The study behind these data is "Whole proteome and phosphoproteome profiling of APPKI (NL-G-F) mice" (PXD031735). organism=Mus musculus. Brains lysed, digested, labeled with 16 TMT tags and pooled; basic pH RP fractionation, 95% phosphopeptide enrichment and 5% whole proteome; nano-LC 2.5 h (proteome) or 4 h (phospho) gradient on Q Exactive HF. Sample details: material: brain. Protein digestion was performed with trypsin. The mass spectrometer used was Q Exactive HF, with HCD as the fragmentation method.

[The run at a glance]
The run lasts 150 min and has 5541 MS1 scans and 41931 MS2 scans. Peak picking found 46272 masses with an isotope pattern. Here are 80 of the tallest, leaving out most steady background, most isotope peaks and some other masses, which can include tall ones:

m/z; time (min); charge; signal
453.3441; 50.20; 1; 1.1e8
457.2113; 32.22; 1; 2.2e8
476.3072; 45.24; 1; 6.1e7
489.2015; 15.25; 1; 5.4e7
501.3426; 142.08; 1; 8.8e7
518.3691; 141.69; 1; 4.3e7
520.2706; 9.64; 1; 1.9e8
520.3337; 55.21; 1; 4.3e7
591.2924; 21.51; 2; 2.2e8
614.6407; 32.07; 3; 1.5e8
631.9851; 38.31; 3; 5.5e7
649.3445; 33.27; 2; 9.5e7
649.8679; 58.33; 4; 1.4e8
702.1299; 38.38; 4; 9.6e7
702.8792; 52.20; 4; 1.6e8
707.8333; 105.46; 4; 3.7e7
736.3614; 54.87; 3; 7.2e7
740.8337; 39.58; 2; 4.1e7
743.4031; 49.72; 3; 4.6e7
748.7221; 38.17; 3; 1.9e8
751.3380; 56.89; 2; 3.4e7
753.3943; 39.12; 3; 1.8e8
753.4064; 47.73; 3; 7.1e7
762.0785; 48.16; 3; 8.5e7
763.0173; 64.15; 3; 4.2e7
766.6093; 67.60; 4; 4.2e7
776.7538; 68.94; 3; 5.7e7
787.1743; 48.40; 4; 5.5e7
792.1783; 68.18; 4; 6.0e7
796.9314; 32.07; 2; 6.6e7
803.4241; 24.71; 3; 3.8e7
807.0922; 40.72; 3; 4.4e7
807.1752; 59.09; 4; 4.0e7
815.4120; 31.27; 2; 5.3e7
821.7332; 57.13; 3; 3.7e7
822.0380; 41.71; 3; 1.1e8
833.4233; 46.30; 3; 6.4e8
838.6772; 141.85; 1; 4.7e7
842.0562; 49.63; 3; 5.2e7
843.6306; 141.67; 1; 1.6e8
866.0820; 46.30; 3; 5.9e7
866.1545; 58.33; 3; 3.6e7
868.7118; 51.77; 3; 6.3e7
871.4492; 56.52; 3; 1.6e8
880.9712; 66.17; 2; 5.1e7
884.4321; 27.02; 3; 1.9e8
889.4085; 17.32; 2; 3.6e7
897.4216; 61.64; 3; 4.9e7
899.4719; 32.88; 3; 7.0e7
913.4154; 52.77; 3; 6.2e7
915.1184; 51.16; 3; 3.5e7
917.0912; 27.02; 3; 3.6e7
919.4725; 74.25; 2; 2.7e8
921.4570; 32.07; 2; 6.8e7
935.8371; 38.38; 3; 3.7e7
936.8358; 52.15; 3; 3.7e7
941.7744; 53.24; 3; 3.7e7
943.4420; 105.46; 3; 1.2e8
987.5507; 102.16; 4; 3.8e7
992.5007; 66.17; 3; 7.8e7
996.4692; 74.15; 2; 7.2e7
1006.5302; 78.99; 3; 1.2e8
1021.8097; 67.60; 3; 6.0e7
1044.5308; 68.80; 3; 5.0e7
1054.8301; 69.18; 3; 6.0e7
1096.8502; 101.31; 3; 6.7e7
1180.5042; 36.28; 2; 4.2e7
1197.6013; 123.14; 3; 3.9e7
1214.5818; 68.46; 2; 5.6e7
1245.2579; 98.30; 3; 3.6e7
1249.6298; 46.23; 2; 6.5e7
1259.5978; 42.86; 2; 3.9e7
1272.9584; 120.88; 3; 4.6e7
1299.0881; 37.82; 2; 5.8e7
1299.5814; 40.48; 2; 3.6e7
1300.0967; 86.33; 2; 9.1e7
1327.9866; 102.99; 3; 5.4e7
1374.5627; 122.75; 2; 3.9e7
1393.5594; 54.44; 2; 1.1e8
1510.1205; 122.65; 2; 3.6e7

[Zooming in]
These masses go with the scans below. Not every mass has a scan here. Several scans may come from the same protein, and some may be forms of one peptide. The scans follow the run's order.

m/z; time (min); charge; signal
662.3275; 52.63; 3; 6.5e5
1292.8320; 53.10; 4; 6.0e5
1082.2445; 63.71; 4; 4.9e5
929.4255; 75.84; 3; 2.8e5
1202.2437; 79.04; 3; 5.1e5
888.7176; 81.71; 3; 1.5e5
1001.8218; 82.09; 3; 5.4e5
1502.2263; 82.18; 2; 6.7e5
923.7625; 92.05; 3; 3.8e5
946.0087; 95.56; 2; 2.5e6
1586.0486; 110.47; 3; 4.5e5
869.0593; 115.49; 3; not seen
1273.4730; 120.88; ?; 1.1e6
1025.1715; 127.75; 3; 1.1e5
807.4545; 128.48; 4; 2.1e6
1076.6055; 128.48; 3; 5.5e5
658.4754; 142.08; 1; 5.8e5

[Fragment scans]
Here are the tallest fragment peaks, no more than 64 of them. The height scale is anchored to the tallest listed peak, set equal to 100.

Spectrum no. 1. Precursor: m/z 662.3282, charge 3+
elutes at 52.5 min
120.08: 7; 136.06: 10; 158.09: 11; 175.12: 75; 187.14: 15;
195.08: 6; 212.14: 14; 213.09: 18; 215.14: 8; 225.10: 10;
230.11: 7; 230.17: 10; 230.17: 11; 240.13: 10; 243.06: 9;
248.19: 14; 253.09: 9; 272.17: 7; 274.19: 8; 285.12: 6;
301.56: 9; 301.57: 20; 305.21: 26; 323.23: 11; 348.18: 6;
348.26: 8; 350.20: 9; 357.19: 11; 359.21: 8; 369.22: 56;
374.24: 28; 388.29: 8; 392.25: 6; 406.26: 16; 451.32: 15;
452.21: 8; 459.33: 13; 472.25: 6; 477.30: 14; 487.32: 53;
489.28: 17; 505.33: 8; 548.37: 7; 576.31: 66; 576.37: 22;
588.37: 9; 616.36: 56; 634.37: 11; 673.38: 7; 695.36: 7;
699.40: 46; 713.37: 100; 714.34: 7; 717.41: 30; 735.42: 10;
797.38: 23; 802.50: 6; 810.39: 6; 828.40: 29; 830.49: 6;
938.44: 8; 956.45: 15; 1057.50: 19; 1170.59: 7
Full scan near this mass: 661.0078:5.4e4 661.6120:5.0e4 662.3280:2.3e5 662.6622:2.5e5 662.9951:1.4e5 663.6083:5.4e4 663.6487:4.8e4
Possible peptides:
1. (tmtpro)-S(ph)LETLTQDHSNTVR: probable
2. (tmtpro)-SLET(ph)LTQDHSNTVR: outside chance
Same sequence; the site is what is uncertain.
From: Sodium leak channel NALCN (Nalcn, Q8BXR5)
Matched peaks (best match): 158.09 -> y1-NH3+; 175.12 -> y1+; 187.14 -> TL-CO internal; 215.14 -> TL internal; 225.10 -> HS internal; 230.11 -> TQ internal; 253.09 -> DH internal; 274.19 -> y2+; 305.21 -> tag ion; 348.18 -> y6-H2O++; 357.19 -> y6++; 472.25 -> y4-NH3+; 487.32 -> b2-H3PO4+; 489.28 -> y4+; 576.31 -> y5+; 616.36 -> b3-H3PO4+; 695.36 -> y6-H2O+; 713.37 -> y6+; 714.34 -> b3+; 717.41 -> b4-H3PO4+; 797.38 -> b4-H2O+; 810.39 -> y7-H2O+; 828.40 -> y7+; 830.49 -> b5-H3PO4+; 938.44 -> y8-H2O+; 956.45 -> y8+; 1057.50 -> y9+; 1170.59 -> y10+

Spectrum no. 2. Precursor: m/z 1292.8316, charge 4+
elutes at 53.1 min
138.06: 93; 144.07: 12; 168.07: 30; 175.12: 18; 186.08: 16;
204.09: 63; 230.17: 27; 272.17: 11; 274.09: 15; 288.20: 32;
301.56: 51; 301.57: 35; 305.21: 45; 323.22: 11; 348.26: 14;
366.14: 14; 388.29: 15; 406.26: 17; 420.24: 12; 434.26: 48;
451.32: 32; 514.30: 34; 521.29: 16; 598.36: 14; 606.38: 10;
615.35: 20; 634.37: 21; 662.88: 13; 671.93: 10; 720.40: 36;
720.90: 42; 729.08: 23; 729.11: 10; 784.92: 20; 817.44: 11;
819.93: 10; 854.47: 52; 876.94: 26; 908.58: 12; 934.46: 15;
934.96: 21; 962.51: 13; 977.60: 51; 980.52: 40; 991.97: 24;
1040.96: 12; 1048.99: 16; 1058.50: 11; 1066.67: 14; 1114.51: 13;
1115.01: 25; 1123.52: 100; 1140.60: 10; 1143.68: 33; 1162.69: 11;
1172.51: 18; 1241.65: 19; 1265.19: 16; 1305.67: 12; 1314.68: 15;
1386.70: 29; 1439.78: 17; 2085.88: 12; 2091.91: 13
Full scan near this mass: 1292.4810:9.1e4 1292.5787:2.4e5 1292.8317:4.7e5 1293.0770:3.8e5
Possible peptides: not identified

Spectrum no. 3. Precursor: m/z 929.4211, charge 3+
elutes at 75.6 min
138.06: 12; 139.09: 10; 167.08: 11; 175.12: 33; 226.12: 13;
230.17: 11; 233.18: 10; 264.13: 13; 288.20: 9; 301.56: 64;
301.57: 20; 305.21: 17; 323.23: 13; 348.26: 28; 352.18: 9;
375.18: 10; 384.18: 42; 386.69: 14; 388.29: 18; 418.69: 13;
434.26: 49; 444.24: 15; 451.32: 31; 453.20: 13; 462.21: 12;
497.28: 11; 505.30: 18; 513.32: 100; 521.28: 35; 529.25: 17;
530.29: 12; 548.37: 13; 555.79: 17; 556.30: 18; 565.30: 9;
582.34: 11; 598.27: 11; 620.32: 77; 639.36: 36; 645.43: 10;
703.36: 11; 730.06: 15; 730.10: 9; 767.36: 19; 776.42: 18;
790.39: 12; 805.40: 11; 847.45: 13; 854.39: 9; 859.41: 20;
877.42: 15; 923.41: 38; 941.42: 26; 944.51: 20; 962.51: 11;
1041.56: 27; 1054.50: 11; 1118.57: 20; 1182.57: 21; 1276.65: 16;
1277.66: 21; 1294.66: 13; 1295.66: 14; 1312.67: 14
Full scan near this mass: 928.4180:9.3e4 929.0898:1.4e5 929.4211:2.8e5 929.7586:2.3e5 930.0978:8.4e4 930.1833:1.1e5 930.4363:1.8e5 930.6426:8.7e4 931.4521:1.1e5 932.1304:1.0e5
Possible peptides:
1. (tmtpro)-EADM(ox)SSIQIPSS(ph)PPAHGS(ph)PQLR selected as M+1: favoured
2. (tmtpro)-EADM(ox)SSIQIPS(ph)SPPAHGS(ph)PQLR selected as M+1: outside chance
Same sequence; the site is what is uncertain.
From: Serine/threonine-protein phosphatase 6 regulatory subunit 1 (Ppp6r1, Q7TSI3)
Matched peaks (best match): 175.12 -> y1+; 226.12 -> PQ internal; 288.20 -> y2+; 305.21 -> tag ion; 434.26 -> b1+; 505.30 -> b2+; 513.32 -> y4+; 521.28 -> y10-H3PO4++; 582.34 -> y5-H3PO4+; 620.32 -> b3+; 639.36 -> y6-H3PO4+; 703.36 -> b4-CH4SO+; 767.36 -> b4+; 776.42 -> y7-H3PO4+; 790.39 -> b5-CH4SO+; 847.45 -> y8-H3PO4+; 854.39 -> b5+; 877.42 -> b6-CH4SO+; 923.41 -> precursor-NH3+++; 941.42 -> b6+; 944.51 -> y9-H3PO4+; 1041.56 -> y10-H3PO4+; 1054.50 -> b7+; 1118.57 -> b8-CH4SO+; 1182.57 -> b8+

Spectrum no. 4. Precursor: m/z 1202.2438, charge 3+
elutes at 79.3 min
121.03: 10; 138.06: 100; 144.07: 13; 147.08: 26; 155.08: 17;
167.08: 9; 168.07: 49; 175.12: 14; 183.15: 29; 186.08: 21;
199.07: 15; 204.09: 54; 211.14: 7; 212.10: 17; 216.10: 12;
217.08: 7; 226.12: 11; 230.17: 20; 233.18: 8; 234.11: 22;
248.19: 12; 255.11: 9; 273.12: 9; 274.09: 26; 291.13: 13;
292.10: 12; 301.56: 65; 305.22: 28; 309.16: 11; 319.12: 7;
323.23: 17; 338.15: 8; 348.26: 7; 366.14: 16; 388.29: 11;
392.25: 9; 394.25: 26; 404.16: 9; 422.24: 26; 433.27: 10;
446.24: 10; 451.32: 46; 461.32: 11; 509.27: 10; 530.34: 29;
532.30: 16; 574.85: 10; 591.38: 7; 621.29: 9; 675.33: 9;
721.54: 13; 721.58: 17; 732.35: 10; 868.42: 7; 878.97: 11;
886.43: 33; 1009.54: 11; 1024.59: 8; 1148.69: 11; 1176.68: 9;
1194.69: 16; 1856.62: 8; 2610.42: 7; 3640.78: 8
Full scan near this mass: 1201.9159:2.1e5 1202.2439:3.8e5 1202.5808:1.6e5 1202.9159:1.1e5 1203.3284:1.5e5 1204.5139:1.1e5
Possible peptides:
1. (tmtpro)-RSPEHLGLPQSQSALEM(ox)PNGST(ph)PGGPISSGSQ selected as M+1: favoured
2. (tmtpro)-RSPEHLGLPQSQSALEM(ox)PNGS(ph)TPGGPISSGSQ selected as M+1: outside chance
Same sequence; the site is what is uncertain.
From: Serine/threonine-protein phosphatase 6 regulatory subunit 1 (Ppp6r1, Q7TSI3)
Matched peaks (best match): 147.08 -> y1+; 212.10 -> PGG internal; 216.10 -> y2-H2O+; 217.08 -> y2-NH3+; 234.11 -> y2+; 273.12 -> y3-H2O+; 291.13 -> y3+; 305.22 -> tag ion; 309.16 -> PGGP internal; 319.12 -> SSGS internal; 422.24 -> PGGPI internal; 461.32 -> b1+; 509.27 -> PGGPIS internal; 530.34 -> b2-H2O+; 532.30 -> b7-H2O++; 675.33 -> y7+; 732.35 -> y8+; 868.42 -> y10-H2O+; 886.43 -> y10+; 1009.54 -> b16-NH3++; 1024.59 -> b6+; 1176.68 -> b8-H2O+; 1194.69 -> b8+

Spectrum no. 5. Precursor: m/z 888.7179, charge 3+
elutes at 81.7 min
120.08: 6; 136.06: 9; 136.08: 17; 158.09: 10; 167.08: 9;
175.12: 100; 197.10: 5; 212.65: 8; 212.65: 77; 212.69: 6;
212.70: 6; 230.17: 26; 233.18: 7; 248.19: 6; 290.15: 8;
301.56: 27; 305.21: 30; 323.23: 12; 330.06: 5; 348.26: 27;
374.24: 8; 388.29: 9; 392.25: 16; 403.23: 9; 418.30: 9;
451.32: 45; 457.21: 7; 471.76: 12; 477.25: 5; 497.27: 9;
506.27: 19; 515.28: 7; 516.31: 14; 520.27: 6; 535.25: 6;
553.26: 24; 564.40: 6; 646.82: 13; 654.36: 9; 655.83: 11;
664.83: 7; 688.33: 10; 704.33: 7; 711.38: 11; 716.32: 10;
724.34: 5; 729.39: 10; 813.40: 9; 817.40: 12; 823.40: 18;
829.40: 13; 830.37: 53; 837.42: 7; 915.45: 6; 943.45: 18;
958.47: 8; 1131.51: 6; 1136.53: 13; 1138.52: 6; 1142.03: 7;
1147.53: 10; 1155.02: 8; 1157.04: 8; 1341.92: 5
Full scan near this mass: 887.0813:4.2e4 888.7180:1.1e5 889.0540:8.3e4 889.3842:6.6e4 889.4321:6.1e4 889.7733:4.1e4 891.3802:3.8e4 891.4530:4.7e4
Possible peptides:
1. [+304.2071]-SC[+58.0055]YNLT[+79.9663]NPSDSGRGSS[+79.9663]LLDR: uncertain
2. [+304.2071]-SC[+58.0055]YNLT[+79.9663]NPSDSGRGS[+79.9663]SLLDR: outside chance
3. [+304.2071]-SC[+58.0055]YNLTNPS[+79.9663]DSGRGSS[+79.9663]LLDR: outside chance
Same sequence; the site is what is uncertain.
From: Tetratricopeptide repeat protein 7B (Ttc7b, E9Q6P5), if the peptide is right
Matched peaks (best match): 136.08 -> imm. Y; 158.09 -> y1-NH3+; 175.12 -> y1+; 290.15 -> y2+; 305.21 -> tag ion; 392.25 -> b1+; 403.23 -> y3+; 471.76 -> y9-H3PO4++; 515.28 -> y10-H3PO4++; 516.31 -> y4+; 535.25 -> b2-H2O+; 553.26 -> b2+; 664.83 -> y13-H3PO4++; 688.33 -> a3+; 716.32 -> b3+; 729.39 -> y7-H3PO4+; 830.37 -> b4+; 915.45 -> a5+; 943.45 -> b5+

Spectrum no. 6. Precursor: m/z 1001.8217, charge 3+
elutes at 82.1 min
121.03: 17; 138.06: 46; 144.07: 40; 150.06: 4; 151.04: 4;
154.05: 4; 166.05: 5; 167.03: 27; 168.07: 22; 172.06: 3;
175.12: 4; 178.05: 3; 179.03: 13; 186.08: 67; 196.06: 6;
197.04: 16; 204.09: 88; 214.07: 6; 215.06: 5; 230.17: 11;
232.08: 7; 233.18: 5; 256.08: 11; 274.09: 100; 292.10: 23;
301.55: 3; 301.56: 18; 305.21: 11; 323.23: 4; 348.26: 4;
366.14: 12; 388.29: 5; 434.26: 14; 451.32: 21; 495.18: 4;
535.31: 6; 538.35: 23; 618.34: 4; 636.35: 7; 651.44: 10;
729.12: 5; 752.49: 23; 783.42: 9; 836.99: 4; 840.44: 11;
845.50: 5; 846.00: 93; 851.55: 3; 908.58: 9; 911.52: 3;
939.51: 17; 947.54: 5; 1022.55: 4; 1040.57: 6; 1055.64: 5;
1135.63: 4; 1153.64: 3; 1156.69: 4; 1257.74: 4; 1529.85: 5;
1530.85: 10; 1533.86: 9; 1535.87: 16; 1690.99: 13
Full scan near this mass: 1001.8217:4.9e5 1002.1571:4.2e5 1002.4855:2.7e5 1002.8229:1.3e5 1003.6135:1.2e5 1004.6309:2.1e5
Possible peptides:
1. (tmtpro)-ETTFGVTLSK(tmtpro) plus O-linked sugar of composition HexNAc2Hex2NeuAc2 (+1312.455 Da), site not determined: probable
From: Oligodendrocyte-myelin glycoprotein (Omg, Q63912)
Matched peaks: 138.06 -> HexNAc fragment; 144.07 -> HexNAc fragment; 168.07 -> HexNAc-2H2O; 186.08 -> HexNAc-H2O; 204.09 -> HexNAc; 274.09 -> NeuAc-H2O; 292.10 -> NeuAc; 305.21 -> tag ion; 366.14 -> HexHexNAc; 434.26 -> b1+; 451.32 -> y1+; 535.31 -> b2+; 538.35 -> y2+; 618.34 -> b3-H2O+; 636.35 -> b3+; 651.44 -> y3+; 752.49 -> y4+; 783.42 -> b4+; 840.44 -> b5+; 846.00 -> Y0++; 851.55 -> y5+; 908.58 -> y6+; 911.52 -> a6+; 939.51 -> b6+; 947.54 -> Y1++; 1022.55 -> b7-H2O+; 1040.57 -> b7+; 1055.64 -> y7+; 1135.63 -> b8-H2O+; 1153.64 -> b8+; 1156.69 -> y8+; 1257.74 -> y9+; 1690.99 -> Y0+

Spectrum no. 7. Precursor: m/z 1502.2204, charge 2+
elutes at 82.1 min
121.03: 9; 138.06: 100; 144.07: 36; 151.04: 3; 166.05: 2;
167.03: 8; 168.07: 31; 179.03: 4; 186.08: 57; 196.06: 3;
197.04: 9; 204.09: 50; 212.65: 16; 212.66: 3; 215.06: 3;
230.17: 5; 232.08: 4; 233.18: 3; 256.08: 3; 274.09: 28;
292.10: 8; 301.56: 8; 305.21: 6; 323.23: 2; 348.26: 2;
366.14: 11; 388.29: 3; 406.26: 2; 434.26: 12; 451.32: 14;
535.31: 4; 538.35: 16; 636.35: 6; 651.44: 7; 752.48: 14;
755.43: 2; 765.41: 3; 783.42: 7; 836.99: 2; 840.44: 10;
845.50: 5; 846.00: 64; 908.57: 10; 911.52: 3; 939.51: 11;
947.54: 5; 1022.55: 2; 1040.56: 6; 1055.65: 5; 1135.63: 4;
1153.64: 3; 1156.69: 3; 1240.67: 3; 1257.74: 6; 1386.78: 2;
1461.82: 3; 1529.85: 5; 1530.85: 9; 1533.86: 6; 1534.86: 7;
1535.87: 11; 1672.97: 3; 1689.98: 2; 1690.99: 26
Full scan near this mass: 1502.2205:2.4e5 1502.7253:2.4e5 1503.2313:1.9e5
Possible peptides:
1. (tmtpro)-ETTFGVTLSK(tmtpro) with O-linked sugar of composition HexNAc2Hex2NeuAc2 (+1312.455 Da) (unlocalised): probable
From: Oligodendrocyte-myelin glycoprotein (Omg, Q63912)
Matched peaks: 138.06 -> HexNAc fragment; 144.07 -> HexNAc fragment; 168.07 -> HexNAc-2H2O; 186.08 -> HexNAc-H2O; 204.09 -> HexNAc; 274.09 -> NeuAc-H2O; 292.10 -> NeuAc; 305.21 -> tag ion; 366.14 -> HexHexNAc; 406.26 -> a1+; 434.26 -> b1+; 451.32 -> y1+; 535.31 -> b2+; 538.35 -> y2+; 636.35 -> b3+; 651.44 -> y3+; 752.48 -> y4+; 755.43 -> a4+; 765.41 -> b4-H2O+; 783.42 -> b4+; 840.44 -> b5+; 846.00 -> Y0++; 908.57 -> y6+; 911.52 -> a6+; 939.51 -> b6+; 947.54 -> Y1++; 1022.55 -> b7-H2O+; 1040.56 -> b7+; 1055.65 -> y7+; 1135.63 -> b8-H2O+; 1153.64 -> b8+; 1156.69 -> y8+; 1240.67 -> b9+; 1257.74 -> y9+; 1690.99 -> Y0+

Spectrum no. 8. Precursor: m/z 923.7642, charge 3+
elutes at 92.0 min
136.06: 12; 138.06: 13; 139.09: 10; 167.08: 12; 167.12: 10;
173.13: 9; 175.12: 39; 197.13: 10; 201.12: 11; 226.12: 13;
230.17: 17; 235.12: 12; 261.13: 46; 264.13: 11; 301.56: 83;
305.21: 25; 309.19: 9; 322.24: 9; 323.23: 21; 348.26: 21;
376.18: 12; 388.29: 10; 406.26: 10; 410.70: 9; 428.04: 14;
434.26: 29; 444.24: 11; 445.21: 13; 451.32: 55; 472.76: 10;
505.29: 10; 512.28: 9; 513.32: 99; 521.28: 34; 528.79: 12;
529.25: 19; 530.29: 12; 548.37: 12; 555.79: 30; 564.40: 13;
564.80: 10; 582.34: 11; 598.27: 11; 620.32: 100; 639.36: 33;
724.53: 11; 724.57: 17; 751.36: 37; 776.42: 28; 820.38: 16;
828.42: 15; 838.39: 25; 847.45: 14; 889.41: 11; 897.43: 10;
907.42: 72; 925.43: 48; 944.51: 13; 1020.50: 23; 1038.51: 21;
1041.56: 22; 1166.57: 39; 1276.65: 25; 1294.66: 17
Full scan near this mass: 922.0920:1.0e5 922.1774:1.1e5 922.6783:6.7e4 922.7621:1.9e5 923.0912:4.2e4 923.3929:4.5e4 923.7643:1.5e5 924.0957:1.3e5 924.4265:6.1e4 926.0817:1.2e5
Possible peptides:
1. (tmtpro)-EADMSSIQIPS(ph)SPPAHGS(ph)PQLR: uncertain
2. (tmtpro)-EADMSSIQIPSS(ph)PPAHGS(ph)PQLR: uncertain
Same sequence; the site is what is uncertain.
From: Serine/threonine-protein phosphatase 6 regulatory subunit 1 (Ppp6r1, Q7TSI3)
Matched peaks (best match): 173.13 -> SI-CO internal; 175.12 -> y1+; 201.12 -> SI internal; 226.12 -> PQ internal; 305.21 -> tag ion; 406.26 -> a1+; 434.26 -> b1+; 472.76 -> y9-H3PO4++; 505.29 -> b2+; 513.32 -> y4+; 521.28 -> y10-H3PO4++; 564.80 -> y11-H3PO4++; 582.34 -> y5-H3PO4+; 620.32 -> b3+; 639.36 -> y6-H3PO4+; 751.36 -> b4+; 776.42 -> y7-H3PO4+; 820.38 -> b5-H2O+; 838.39 -> b5+; 847.45 -> y8-H3PO4+; 897.43 -> a6+; 907.42 -> b6-H2O+; 925.43 -> b6+; 944.51 -> y9-H3PO4+; 1020.50 -> b7-H2O+; 1038.51 -> b7+; 1041.56 -> y10-H3PO4+; 1166.57 -> b8+

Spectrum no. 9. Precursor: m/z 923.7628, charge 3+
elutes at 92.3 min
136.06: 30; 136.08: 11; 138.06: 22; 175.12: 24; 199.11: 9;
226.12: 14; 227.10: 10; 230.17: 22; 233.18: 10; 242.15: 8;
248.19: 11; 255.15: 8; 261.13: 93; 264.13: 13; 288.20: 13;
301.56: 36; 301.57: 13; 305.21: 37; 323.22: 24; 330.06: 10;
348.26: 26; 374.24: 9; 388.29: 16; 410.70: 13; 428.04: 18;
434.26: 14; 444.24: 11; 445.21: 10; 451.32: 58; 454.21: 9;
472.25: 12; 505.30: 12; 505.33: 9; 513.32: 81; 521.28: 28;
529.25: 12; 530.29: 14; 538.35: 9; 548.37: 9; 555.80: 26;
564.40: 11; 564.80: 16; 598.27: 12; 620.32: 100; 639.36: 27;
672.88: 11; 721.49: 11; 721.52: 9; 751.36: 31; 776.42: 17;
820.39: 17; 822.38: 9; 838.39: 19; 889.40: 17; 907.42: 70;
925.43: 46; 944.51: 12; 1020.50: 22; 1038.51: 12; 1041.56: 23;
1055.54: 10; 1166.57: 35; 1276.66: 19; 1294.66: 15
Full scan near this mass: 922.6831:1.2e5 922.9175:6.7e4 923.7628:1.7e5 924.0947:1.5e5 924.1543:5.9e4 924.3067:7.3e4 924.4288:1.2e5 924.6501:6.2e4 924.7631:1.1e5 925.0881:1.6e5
Possible peptides:
1. (tmtpro)-EADMSSIQIPS(ph)SPPAHGS(ph)PQLR: favoured
2. (tmtpro)-EADMSSIQIPSS(ph)PPAHGS(ph)PQLR: outside chance
Same sequence; the site is what is uncertain.
From: Serine/threonine-protein phosphatase 6 regulatory subunit 1 (Ppp6r1, Q7TSI3)
Matched peaks (best match): 175.12 -> y1+; 226.12 -> PQ internal; 242.15 -> IQ internal; 288.20 -> y2+; 305.21 -> tag ion; 434.26 -> b1+; 505.30 -> b2+; 513.32 -> y4+; 521.28 -> y10-H3PO4++; 564.80 -> y11-H3PO4++; 620.32 -> b3+; 639.36 -> y6-H3PO4+; 751.36 -> b4+; 776.42 -> y7-H3PO4+; 820.39 -> b5-H2O+; 838.39 -> b5+; 907.42 -> b6-H2O+; 925.43 -> b6+; 944.51 -> y9-H3PO4+; 1020.50 -> b7-H2O+; 1038.51 -> b7+; 1041.56 -> y10-H3PO4+; 1166.57 -> b8+

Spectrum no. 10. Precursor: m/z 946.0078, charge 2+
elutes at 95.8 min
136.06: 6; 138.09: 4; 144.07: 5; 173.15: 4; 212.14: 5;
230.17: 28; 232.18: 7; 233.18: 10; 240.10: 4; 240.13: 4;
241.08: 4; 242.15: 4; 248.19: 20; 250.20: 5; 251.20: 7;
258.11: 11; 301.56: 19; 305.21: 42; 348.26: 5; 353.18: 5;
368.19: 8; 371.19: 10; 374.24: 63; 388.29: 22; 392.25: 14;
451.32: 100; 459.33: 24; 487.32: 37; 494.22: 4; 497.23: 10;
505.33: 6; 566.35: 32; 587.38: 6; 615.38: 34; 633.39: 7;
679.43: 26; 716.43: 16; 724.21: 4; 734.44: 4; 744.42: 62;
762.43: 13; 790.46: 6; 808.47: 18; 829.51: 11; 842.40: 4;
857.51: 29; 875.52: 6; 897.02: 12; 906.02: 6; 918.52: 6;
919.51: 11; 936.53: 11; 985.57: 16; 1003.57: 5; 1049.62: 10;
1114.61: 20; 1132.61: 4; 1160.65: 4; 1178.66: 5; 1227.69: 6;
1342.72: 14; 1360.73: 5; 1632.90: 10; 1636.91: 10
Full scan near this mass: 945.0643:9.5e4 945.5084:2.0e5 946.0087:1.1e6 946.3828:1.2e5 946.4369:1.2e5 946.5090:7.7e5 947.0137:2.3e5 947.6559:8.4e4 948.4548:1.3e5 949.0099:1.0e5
Possible peptides:
1. (tmtpro)-S(ph)IQEIQELDK(tmtpro): secure
From: Rho GDP-dissociation inhibitor 1 (Arhgdia, Q99PT1)
Matched peaks: 240.10 -> QE-H2O internal; 242.15 -> IQ internal; 258.11 -> QE internal; 305.21 -> tag ion; 353.18 -> IQE-H2O internal; 371.19 -> IQE internal; 451.32 -> y1+; 487.32 -> b2-H3PO4+; 566.35 -> y2+; 615.38 -> b3-H3PO4+; 679.43 -> y3+; 744.42 -> b4-H3PO4+; 790.46 -> y4-H2O+; 808.47 -> y4+; 842.40 -> b4+; 857.51 -> b5-H3PO4+; 897.02 -> precursor-H3PO4++; 918.52 -> y5-H2O+; 919.51 -> y5-NH3+; 936.53 -> y5+; 985.57 -> b6-H3PO4+; 1049.62 -> y6+; 1114.61 -> b7-H3PO4+; 1160.65 -> y7-H2O+; 1178.66 -> y7+; 1227.69 -> b8-H3PO4+; 1342.72 -> b9-H3PO4+

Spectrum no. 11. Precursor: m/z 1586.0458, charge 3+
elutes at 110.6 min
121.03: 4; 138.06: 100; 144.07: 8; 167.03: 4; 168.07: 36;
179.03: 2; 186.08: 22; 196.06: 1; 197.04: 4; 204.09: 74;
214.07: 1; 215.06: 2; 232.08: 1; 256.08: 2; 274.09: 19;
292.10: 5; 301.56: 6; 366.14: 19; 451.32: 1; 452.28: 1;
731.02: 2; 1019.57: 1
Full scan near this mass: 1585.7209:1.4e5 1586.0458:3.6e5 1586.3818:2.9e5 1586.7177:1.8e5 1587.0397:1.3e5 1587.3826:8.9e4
Possible peptides: no reliable match

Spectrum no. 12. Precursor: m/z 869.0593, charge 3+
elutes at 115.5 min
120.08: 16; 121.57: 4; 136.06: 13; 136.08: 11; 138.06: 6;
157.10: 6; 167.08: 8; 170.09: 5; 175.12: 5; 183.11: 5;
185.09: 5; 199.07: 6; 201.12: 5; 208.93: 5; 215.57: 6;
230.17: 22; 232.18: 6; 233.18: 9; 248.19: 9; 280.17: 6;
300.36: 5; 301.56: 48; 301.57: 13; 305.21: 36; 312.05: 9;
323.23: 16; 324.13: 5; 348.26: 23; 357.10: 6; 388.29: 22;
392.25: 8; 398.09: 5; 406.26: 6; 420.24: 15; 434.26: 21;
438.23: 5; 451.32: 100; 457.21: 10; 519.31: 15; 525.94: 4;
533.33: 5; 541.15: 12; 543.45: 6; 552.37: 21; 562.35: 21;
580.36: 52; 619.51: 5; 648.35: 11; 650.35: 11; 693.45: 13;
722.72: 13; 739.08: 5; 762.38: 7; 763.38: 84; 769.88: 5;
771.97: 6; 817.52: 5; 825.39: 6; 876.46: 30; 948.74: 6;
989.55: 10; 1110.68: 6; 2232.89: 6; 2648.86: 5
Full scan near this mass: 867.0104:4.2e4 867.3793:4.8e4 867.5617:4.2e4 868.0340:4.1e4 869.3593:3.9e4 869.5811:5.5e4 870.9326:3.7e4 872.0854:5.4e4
Possible peptides:
1. (tmtpro)-EVDDILGEGS(ph)DDS(ph)DIEK(tmtpro) selected as M+1: secure
From: RNA polymerase II subunit A C-terminal domain phosphatase (Ctdp1, Q7TSG2)
Matched peaks: 305.21 -> tag ion; 406.26 -> a1+; 434.26 -> b1+; 451.32 -> y1+; 533.33 -> b2+; 562.35 -> y2-H2O+; 580.36 -> y2+; 648.35 -> b3+; 693.45 -> y3+; 763.38 -> b4+; 876.46 -> b5+; 989.55 -> b6+

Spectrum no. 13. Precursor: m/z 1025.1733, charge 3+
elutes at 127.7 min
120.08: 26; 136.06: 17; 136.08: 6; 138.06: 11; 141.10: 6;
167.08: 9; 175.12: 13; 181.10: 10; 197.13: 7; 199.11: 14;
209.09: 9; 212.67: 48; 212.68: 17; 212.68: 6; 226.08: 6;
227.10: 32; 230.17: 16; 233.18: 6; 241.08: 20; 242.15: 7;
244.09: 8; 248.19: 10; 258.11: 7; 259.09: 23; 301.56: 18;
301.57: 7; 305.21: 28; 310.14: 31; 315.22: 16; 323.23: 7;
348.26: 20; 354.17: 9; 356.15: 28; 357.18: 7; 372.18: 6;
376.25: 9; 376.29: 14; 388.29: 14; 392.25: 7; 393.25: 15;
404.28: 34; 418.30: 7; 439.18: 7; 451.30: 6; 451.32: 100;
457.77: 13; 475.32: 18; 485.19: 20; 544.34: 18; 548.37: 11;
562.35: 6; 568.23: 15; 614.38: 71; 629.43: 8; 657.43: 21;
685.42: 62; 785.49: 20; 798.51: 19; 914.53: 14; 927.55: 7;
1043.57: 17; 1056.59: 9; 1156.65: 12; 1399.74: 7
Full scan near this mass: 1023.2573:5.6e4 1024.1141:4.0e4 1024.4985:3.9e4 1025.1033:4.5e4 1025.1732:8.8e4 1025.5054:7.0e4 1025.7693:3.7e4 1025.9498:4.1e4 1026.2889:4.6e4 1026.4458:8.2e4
Possible peptides:
1. (tmtpro)-VAS(ph)LQEELQDIT(ph)PEEEIAYK(tmtpro): secure
From: Ankyrin repeat domain-containing protein 34B (Ankrd34b, Q3UUF8)
Matched peaks: 136.08 -> imm. Y; 199.11 -> PE-CO internal; 209.09 -> PE-H2O internal; 227.10 -> PE internal; 241.08 -> EE-H2O internal; 242.15 -> LQ internal; 244.09 -> QD internal; 258.11 -> QE internal; 259.09 -> EE internal; 305.21 -> tag ion; 354.17 -> EEL-H2O internal; 356.15 -> PEE internal; 357.18 -> LQD internal; 372.18 -> EEL internal; 376.29 -> a1+; 404.28 -> b1+; 451.32 -> y1+; 475.32 -> b2+; 485.19 -> PEEE internal; 544.34 -> b3-H3PO4+; 614.38 -> y2+; 657.43 -> b4-H3PO4+; 685.42 -> y3+; 785.49 -> b5-H3PO4+; 798.51 -> y4+; 914.53 -> b6-H3PO4+; 927.55 -> y5+; 1043.57 -> b7-H3PO4+; 1056.59 -> y6+; 1156.65 -> b8-H3PO4+; 1399.74 -> b10-H3PO4+

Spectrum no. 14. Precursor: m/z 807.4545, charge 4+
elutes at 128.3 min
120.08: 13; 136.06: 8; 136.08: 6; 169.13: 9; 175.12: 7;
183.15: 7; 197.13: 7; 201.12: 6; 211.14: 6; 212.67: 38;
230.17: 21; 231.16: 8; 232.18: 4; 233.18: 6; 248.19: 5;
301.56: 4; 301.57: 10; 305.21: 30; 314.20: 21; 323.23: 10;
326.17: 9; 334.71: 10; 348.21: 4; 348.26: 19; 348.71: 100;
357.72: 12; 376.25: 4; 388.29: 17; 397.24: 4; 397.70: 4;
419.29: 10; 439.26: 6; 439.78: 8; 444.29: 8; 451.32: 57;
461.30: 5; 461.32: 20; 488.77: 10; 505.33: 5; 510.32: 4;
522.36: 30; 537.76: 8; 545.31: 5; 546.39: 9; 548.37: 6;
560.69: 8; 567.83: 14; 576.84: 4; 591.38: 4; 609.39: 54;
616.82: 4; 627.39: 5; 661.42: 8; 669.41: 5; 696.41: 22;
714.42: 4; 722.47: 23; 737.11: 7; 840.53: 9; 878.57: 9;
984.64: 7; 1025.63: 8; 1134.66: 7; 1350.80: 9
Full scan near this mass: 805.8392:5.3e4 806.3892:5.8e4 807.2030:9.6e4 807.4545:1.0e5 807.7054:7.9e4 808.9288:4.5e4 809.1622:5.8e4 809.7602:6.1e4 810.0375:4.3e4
Possible peptides:
1. (tmtpro)-RPS(ph)S(ph)PLIDIK(tmtpro)PVEFGVLSAK(tmtpro) selected as M+1: secure
From: Synaptotagmin-17 (Syt17, Q920M7)
Matched peaks: 120.08 -> imm. F; 231.16 -> b1++; 305.21 -> tag ion; 314.20 -> b3-H3PO4++; 326.17 -> PVE internal; 397.70 -> b4-H3PO4++; 439.26 -> PLID internal; 451.32 -> y1+; 461.32 -> b1+; 505.33 -> y2-NH3+; 522.36 -> y2+; 591.38 -> y3-H2O+; 609.39 -> y3+; 616.82 -> b8-H3PO4++; 627.39 -> b3-H3PO4+; 661.42 -> DIK(tmtpro) internal; 722.47 -> y4+; 878.57 -> y6+; 984.64 -> PLIDIK(tmtpro) internal; 1025.63 -> y7+; 1350.80 -> y10+

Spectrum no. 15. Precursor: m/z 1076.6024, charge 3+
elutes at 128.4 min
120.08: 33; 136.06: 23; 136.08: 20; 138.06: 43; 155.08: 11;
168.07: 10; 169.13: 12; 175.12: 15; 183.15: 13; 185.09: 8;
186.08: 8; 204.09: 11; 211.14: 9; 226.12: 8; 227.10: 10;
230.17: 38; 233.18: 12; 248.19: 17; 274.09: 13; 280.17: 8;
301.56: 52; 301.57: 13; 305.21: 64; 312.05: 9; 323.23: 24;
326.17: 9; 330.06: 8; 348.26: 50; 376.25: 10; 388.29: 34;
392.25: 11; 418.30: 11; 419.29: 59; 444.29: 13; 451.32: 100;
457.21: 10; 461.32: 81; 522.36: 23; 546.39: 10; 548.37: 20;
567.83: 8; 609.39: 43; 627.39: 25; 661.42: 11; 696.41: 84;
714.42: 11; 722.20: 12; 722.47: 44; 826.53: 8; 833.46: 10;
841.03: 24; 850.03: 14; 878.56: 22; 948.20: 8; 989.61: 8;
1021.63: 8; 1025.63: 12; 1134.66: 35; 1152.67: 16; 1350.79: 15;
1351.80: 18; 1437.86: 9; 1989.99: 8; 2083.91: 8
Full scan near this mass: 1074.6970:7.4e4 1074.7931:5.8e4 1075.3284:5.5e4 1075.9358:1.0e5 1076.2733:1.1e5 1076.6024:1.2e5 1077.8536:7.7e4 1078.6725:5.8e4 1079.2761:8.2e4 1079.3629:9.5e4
Possible peptides:
1. (tmtpro)-RPS(ph)S(ph)PLIDIK(tmtpro)PVEFGVLSAK(tmtpro) selected as M+2: probable
From: Synaptotagmin-17 (Syt17, Q920M7)
Matched peaks: 120.08 -> imm. F; 305.21 -> tag ion; 326.17 -> PVE internal; 451.32 -> y1+; 461.32 -> b1+; 522.36 -> y2+; 609.39 -> y3+; 627.39 -> b3-H3PO4+; 661.42 -> DIK(tmtpro) internal; 722.47 -> y4+; 878.56 -> y6+; 1025.63 -> y7+; 1350.79 -> y10+; 1351.80 -> y10+ 13C

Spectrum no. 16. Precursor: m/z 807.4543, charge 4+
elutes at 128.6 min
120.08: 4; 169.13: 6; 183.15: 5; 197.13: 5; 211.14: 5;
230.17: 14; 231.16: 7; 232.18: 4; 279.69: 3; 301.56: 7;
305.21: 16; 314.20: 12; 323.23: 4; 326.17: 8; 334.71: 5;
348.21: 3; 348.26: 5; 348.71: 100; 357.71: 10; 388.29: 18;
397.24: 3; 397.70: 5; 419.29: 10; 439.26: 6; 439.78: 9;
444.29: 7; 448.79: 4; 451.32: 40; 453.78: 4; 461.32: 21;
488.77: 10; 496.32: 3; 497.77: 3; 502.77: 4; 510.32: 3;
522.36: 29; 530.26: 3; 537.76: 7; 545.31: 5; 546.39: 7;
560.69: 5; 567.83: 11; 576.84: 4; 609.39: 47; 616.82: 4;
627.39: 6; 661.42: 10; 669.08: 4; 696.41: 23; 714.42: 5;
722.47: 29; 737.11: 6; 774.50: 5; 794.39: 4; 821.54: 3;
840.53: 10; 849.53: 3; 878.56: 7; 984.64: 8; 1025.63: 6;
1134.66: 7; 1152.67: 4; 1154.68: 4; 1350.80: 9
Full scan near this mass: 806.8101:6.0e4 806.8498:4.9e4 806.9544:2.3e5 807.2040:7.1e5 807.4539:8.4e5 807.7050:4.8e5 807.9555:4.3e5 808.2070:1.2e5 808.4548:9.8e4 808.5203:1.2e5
Possible peptides:
1. (tmtpro)-RPS(ph)S(ph)PLIDIK(tmtpro)PVEFGVLSAK(tmtpro) selected as M+1: secure
From: Synaptotagmin-17 (Syt17, Q920M7)
Matched peaks: 120.08 -> imm. F; 231.16 -> b1++; 279.69 -> b2++; 305.21 -> tag ion; 314.20 -> b3-H3PO4++; 326.17 -> PVE internal; 397.70 -> b4-H3PO4++; 439.26 -> PLID internal; 439.78 -> y6++; 451.32 -> y1+; 461.32 -> b1+; 502.77 -> b6-H3PO4++; 522.36 -> y2+; 530.26 -> PVEFG internal; 609.39 -> y3+; 616.82 -> b8-H3PO4++; 627.39 -> b3-H3PO4+; 661.42 -> DIK(tmtpro) internal; 722.47 -> y4+; 774.50 -> IDIK(tmtpro) internal; 794.39 -> b4-H3PO4+; 821.54 -> y5+; 878.56 -> y6+; 984.64 -> PLIDIK(tmtpro) internal; 1025.63 -> y7+; 1154.68 -> y8+; 1350.80 -> y10+

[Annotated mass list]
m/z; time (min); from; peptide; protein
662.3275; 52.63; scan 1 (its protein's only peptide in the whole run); (tmtpro)-S(ph)LETLTQDHSNTVR (site uncertain); Nalcn (rests on one peptide)
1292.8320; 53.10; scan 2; unassigned; -
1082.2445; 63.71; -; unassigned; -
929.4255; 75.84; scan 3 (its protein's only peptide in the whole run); (tmtpro)-EADM(ox)SSIQIPSS(ph)PPAHGS(ph)PQLR selected as M+1 (site uncertain); Ppp6r1 (rests on one peptide)
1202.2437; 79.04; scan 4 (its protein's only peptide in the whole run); (tmtpro)-RSPEHLGLPQSQSALEM(ox)PNGST(ph)PGGPISSGSQ selected as M+1 (site uncertain); Ppp6r1 (rests on one peptide)
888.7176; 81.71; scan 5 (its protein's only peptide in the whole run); [+304.2071]-SC[+58.0055]YNLT[+79.9663]NPSDSGRGSS[+79.9663]LLDR (only a guess); Ttc7b, if the peptide is right (rests on one peptide)
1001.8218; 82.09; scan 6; (tmtpro)-ETTFGVTLSK(tmtpro) with O-linked sugar of composition HexNAc2Hex2NeuAc2 (+1312.455 Da); the site is not settled; Omg
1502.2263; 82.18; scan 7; (tmtpro)-ETTFGVTLSK(tmtpro) with O-linked sugar of composition HexNAc2Hex2NeuAc2 (+1312.455 Da) (unlocalised); Omg
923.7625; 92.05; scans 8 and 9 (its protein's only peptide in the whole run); (tmtpro)-EADMSSIQIPS(ph)SPPAHGS(ph)PQLR (site uncertain); Ppp6r1 (rests on one peptide)
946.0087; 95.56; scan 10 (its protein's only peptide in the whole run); (tmtpro)-S(ph)IQEIQELDK(tmtpro); Arhgdia (rests on one peptide)
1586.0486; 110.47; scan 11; unassigned; -
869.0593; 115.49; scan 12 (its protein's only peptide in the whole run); (tmtpro)-EVDDILGEGS(ph)DDS(ph)DIEK(tmtpro) selected as M+1; Ctdp1 (rests on one peptide)
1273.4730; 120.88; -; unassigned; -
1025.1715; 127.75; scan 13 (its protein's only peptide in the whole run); (tmtpro)-VAS(ph)LQEELQDIT(ph)PEEEIAYK(tmtpro); Ankrd34b (rests on one peptide)
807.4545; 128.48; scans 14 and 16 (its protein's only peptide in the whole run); (tmtpro)-RPS(ph)S(ph)PLIDIK(tmtpro)PVEFGVLSAK(tmtpro) selected as M+1; Syt17 (rests on one peptide)
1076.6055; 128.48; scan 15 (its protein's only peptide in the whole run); (tmtpro)-RPS(ph)S(ph)PLIDIK(tmtpro)PVEFGVLSAK(tmtpro) selected as M+2; Syt17 (rests on one peptide)
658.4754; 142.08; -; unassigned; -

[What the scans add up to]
- Scans 3, 4, 8 and 9: 2 peptides of Serine/threonine-protein phosphatase 6 regulatory subunit 1 (Ppp6r1, Q7TSI3). These scans cover residues 728-749 and 825-856 of its 856 residues.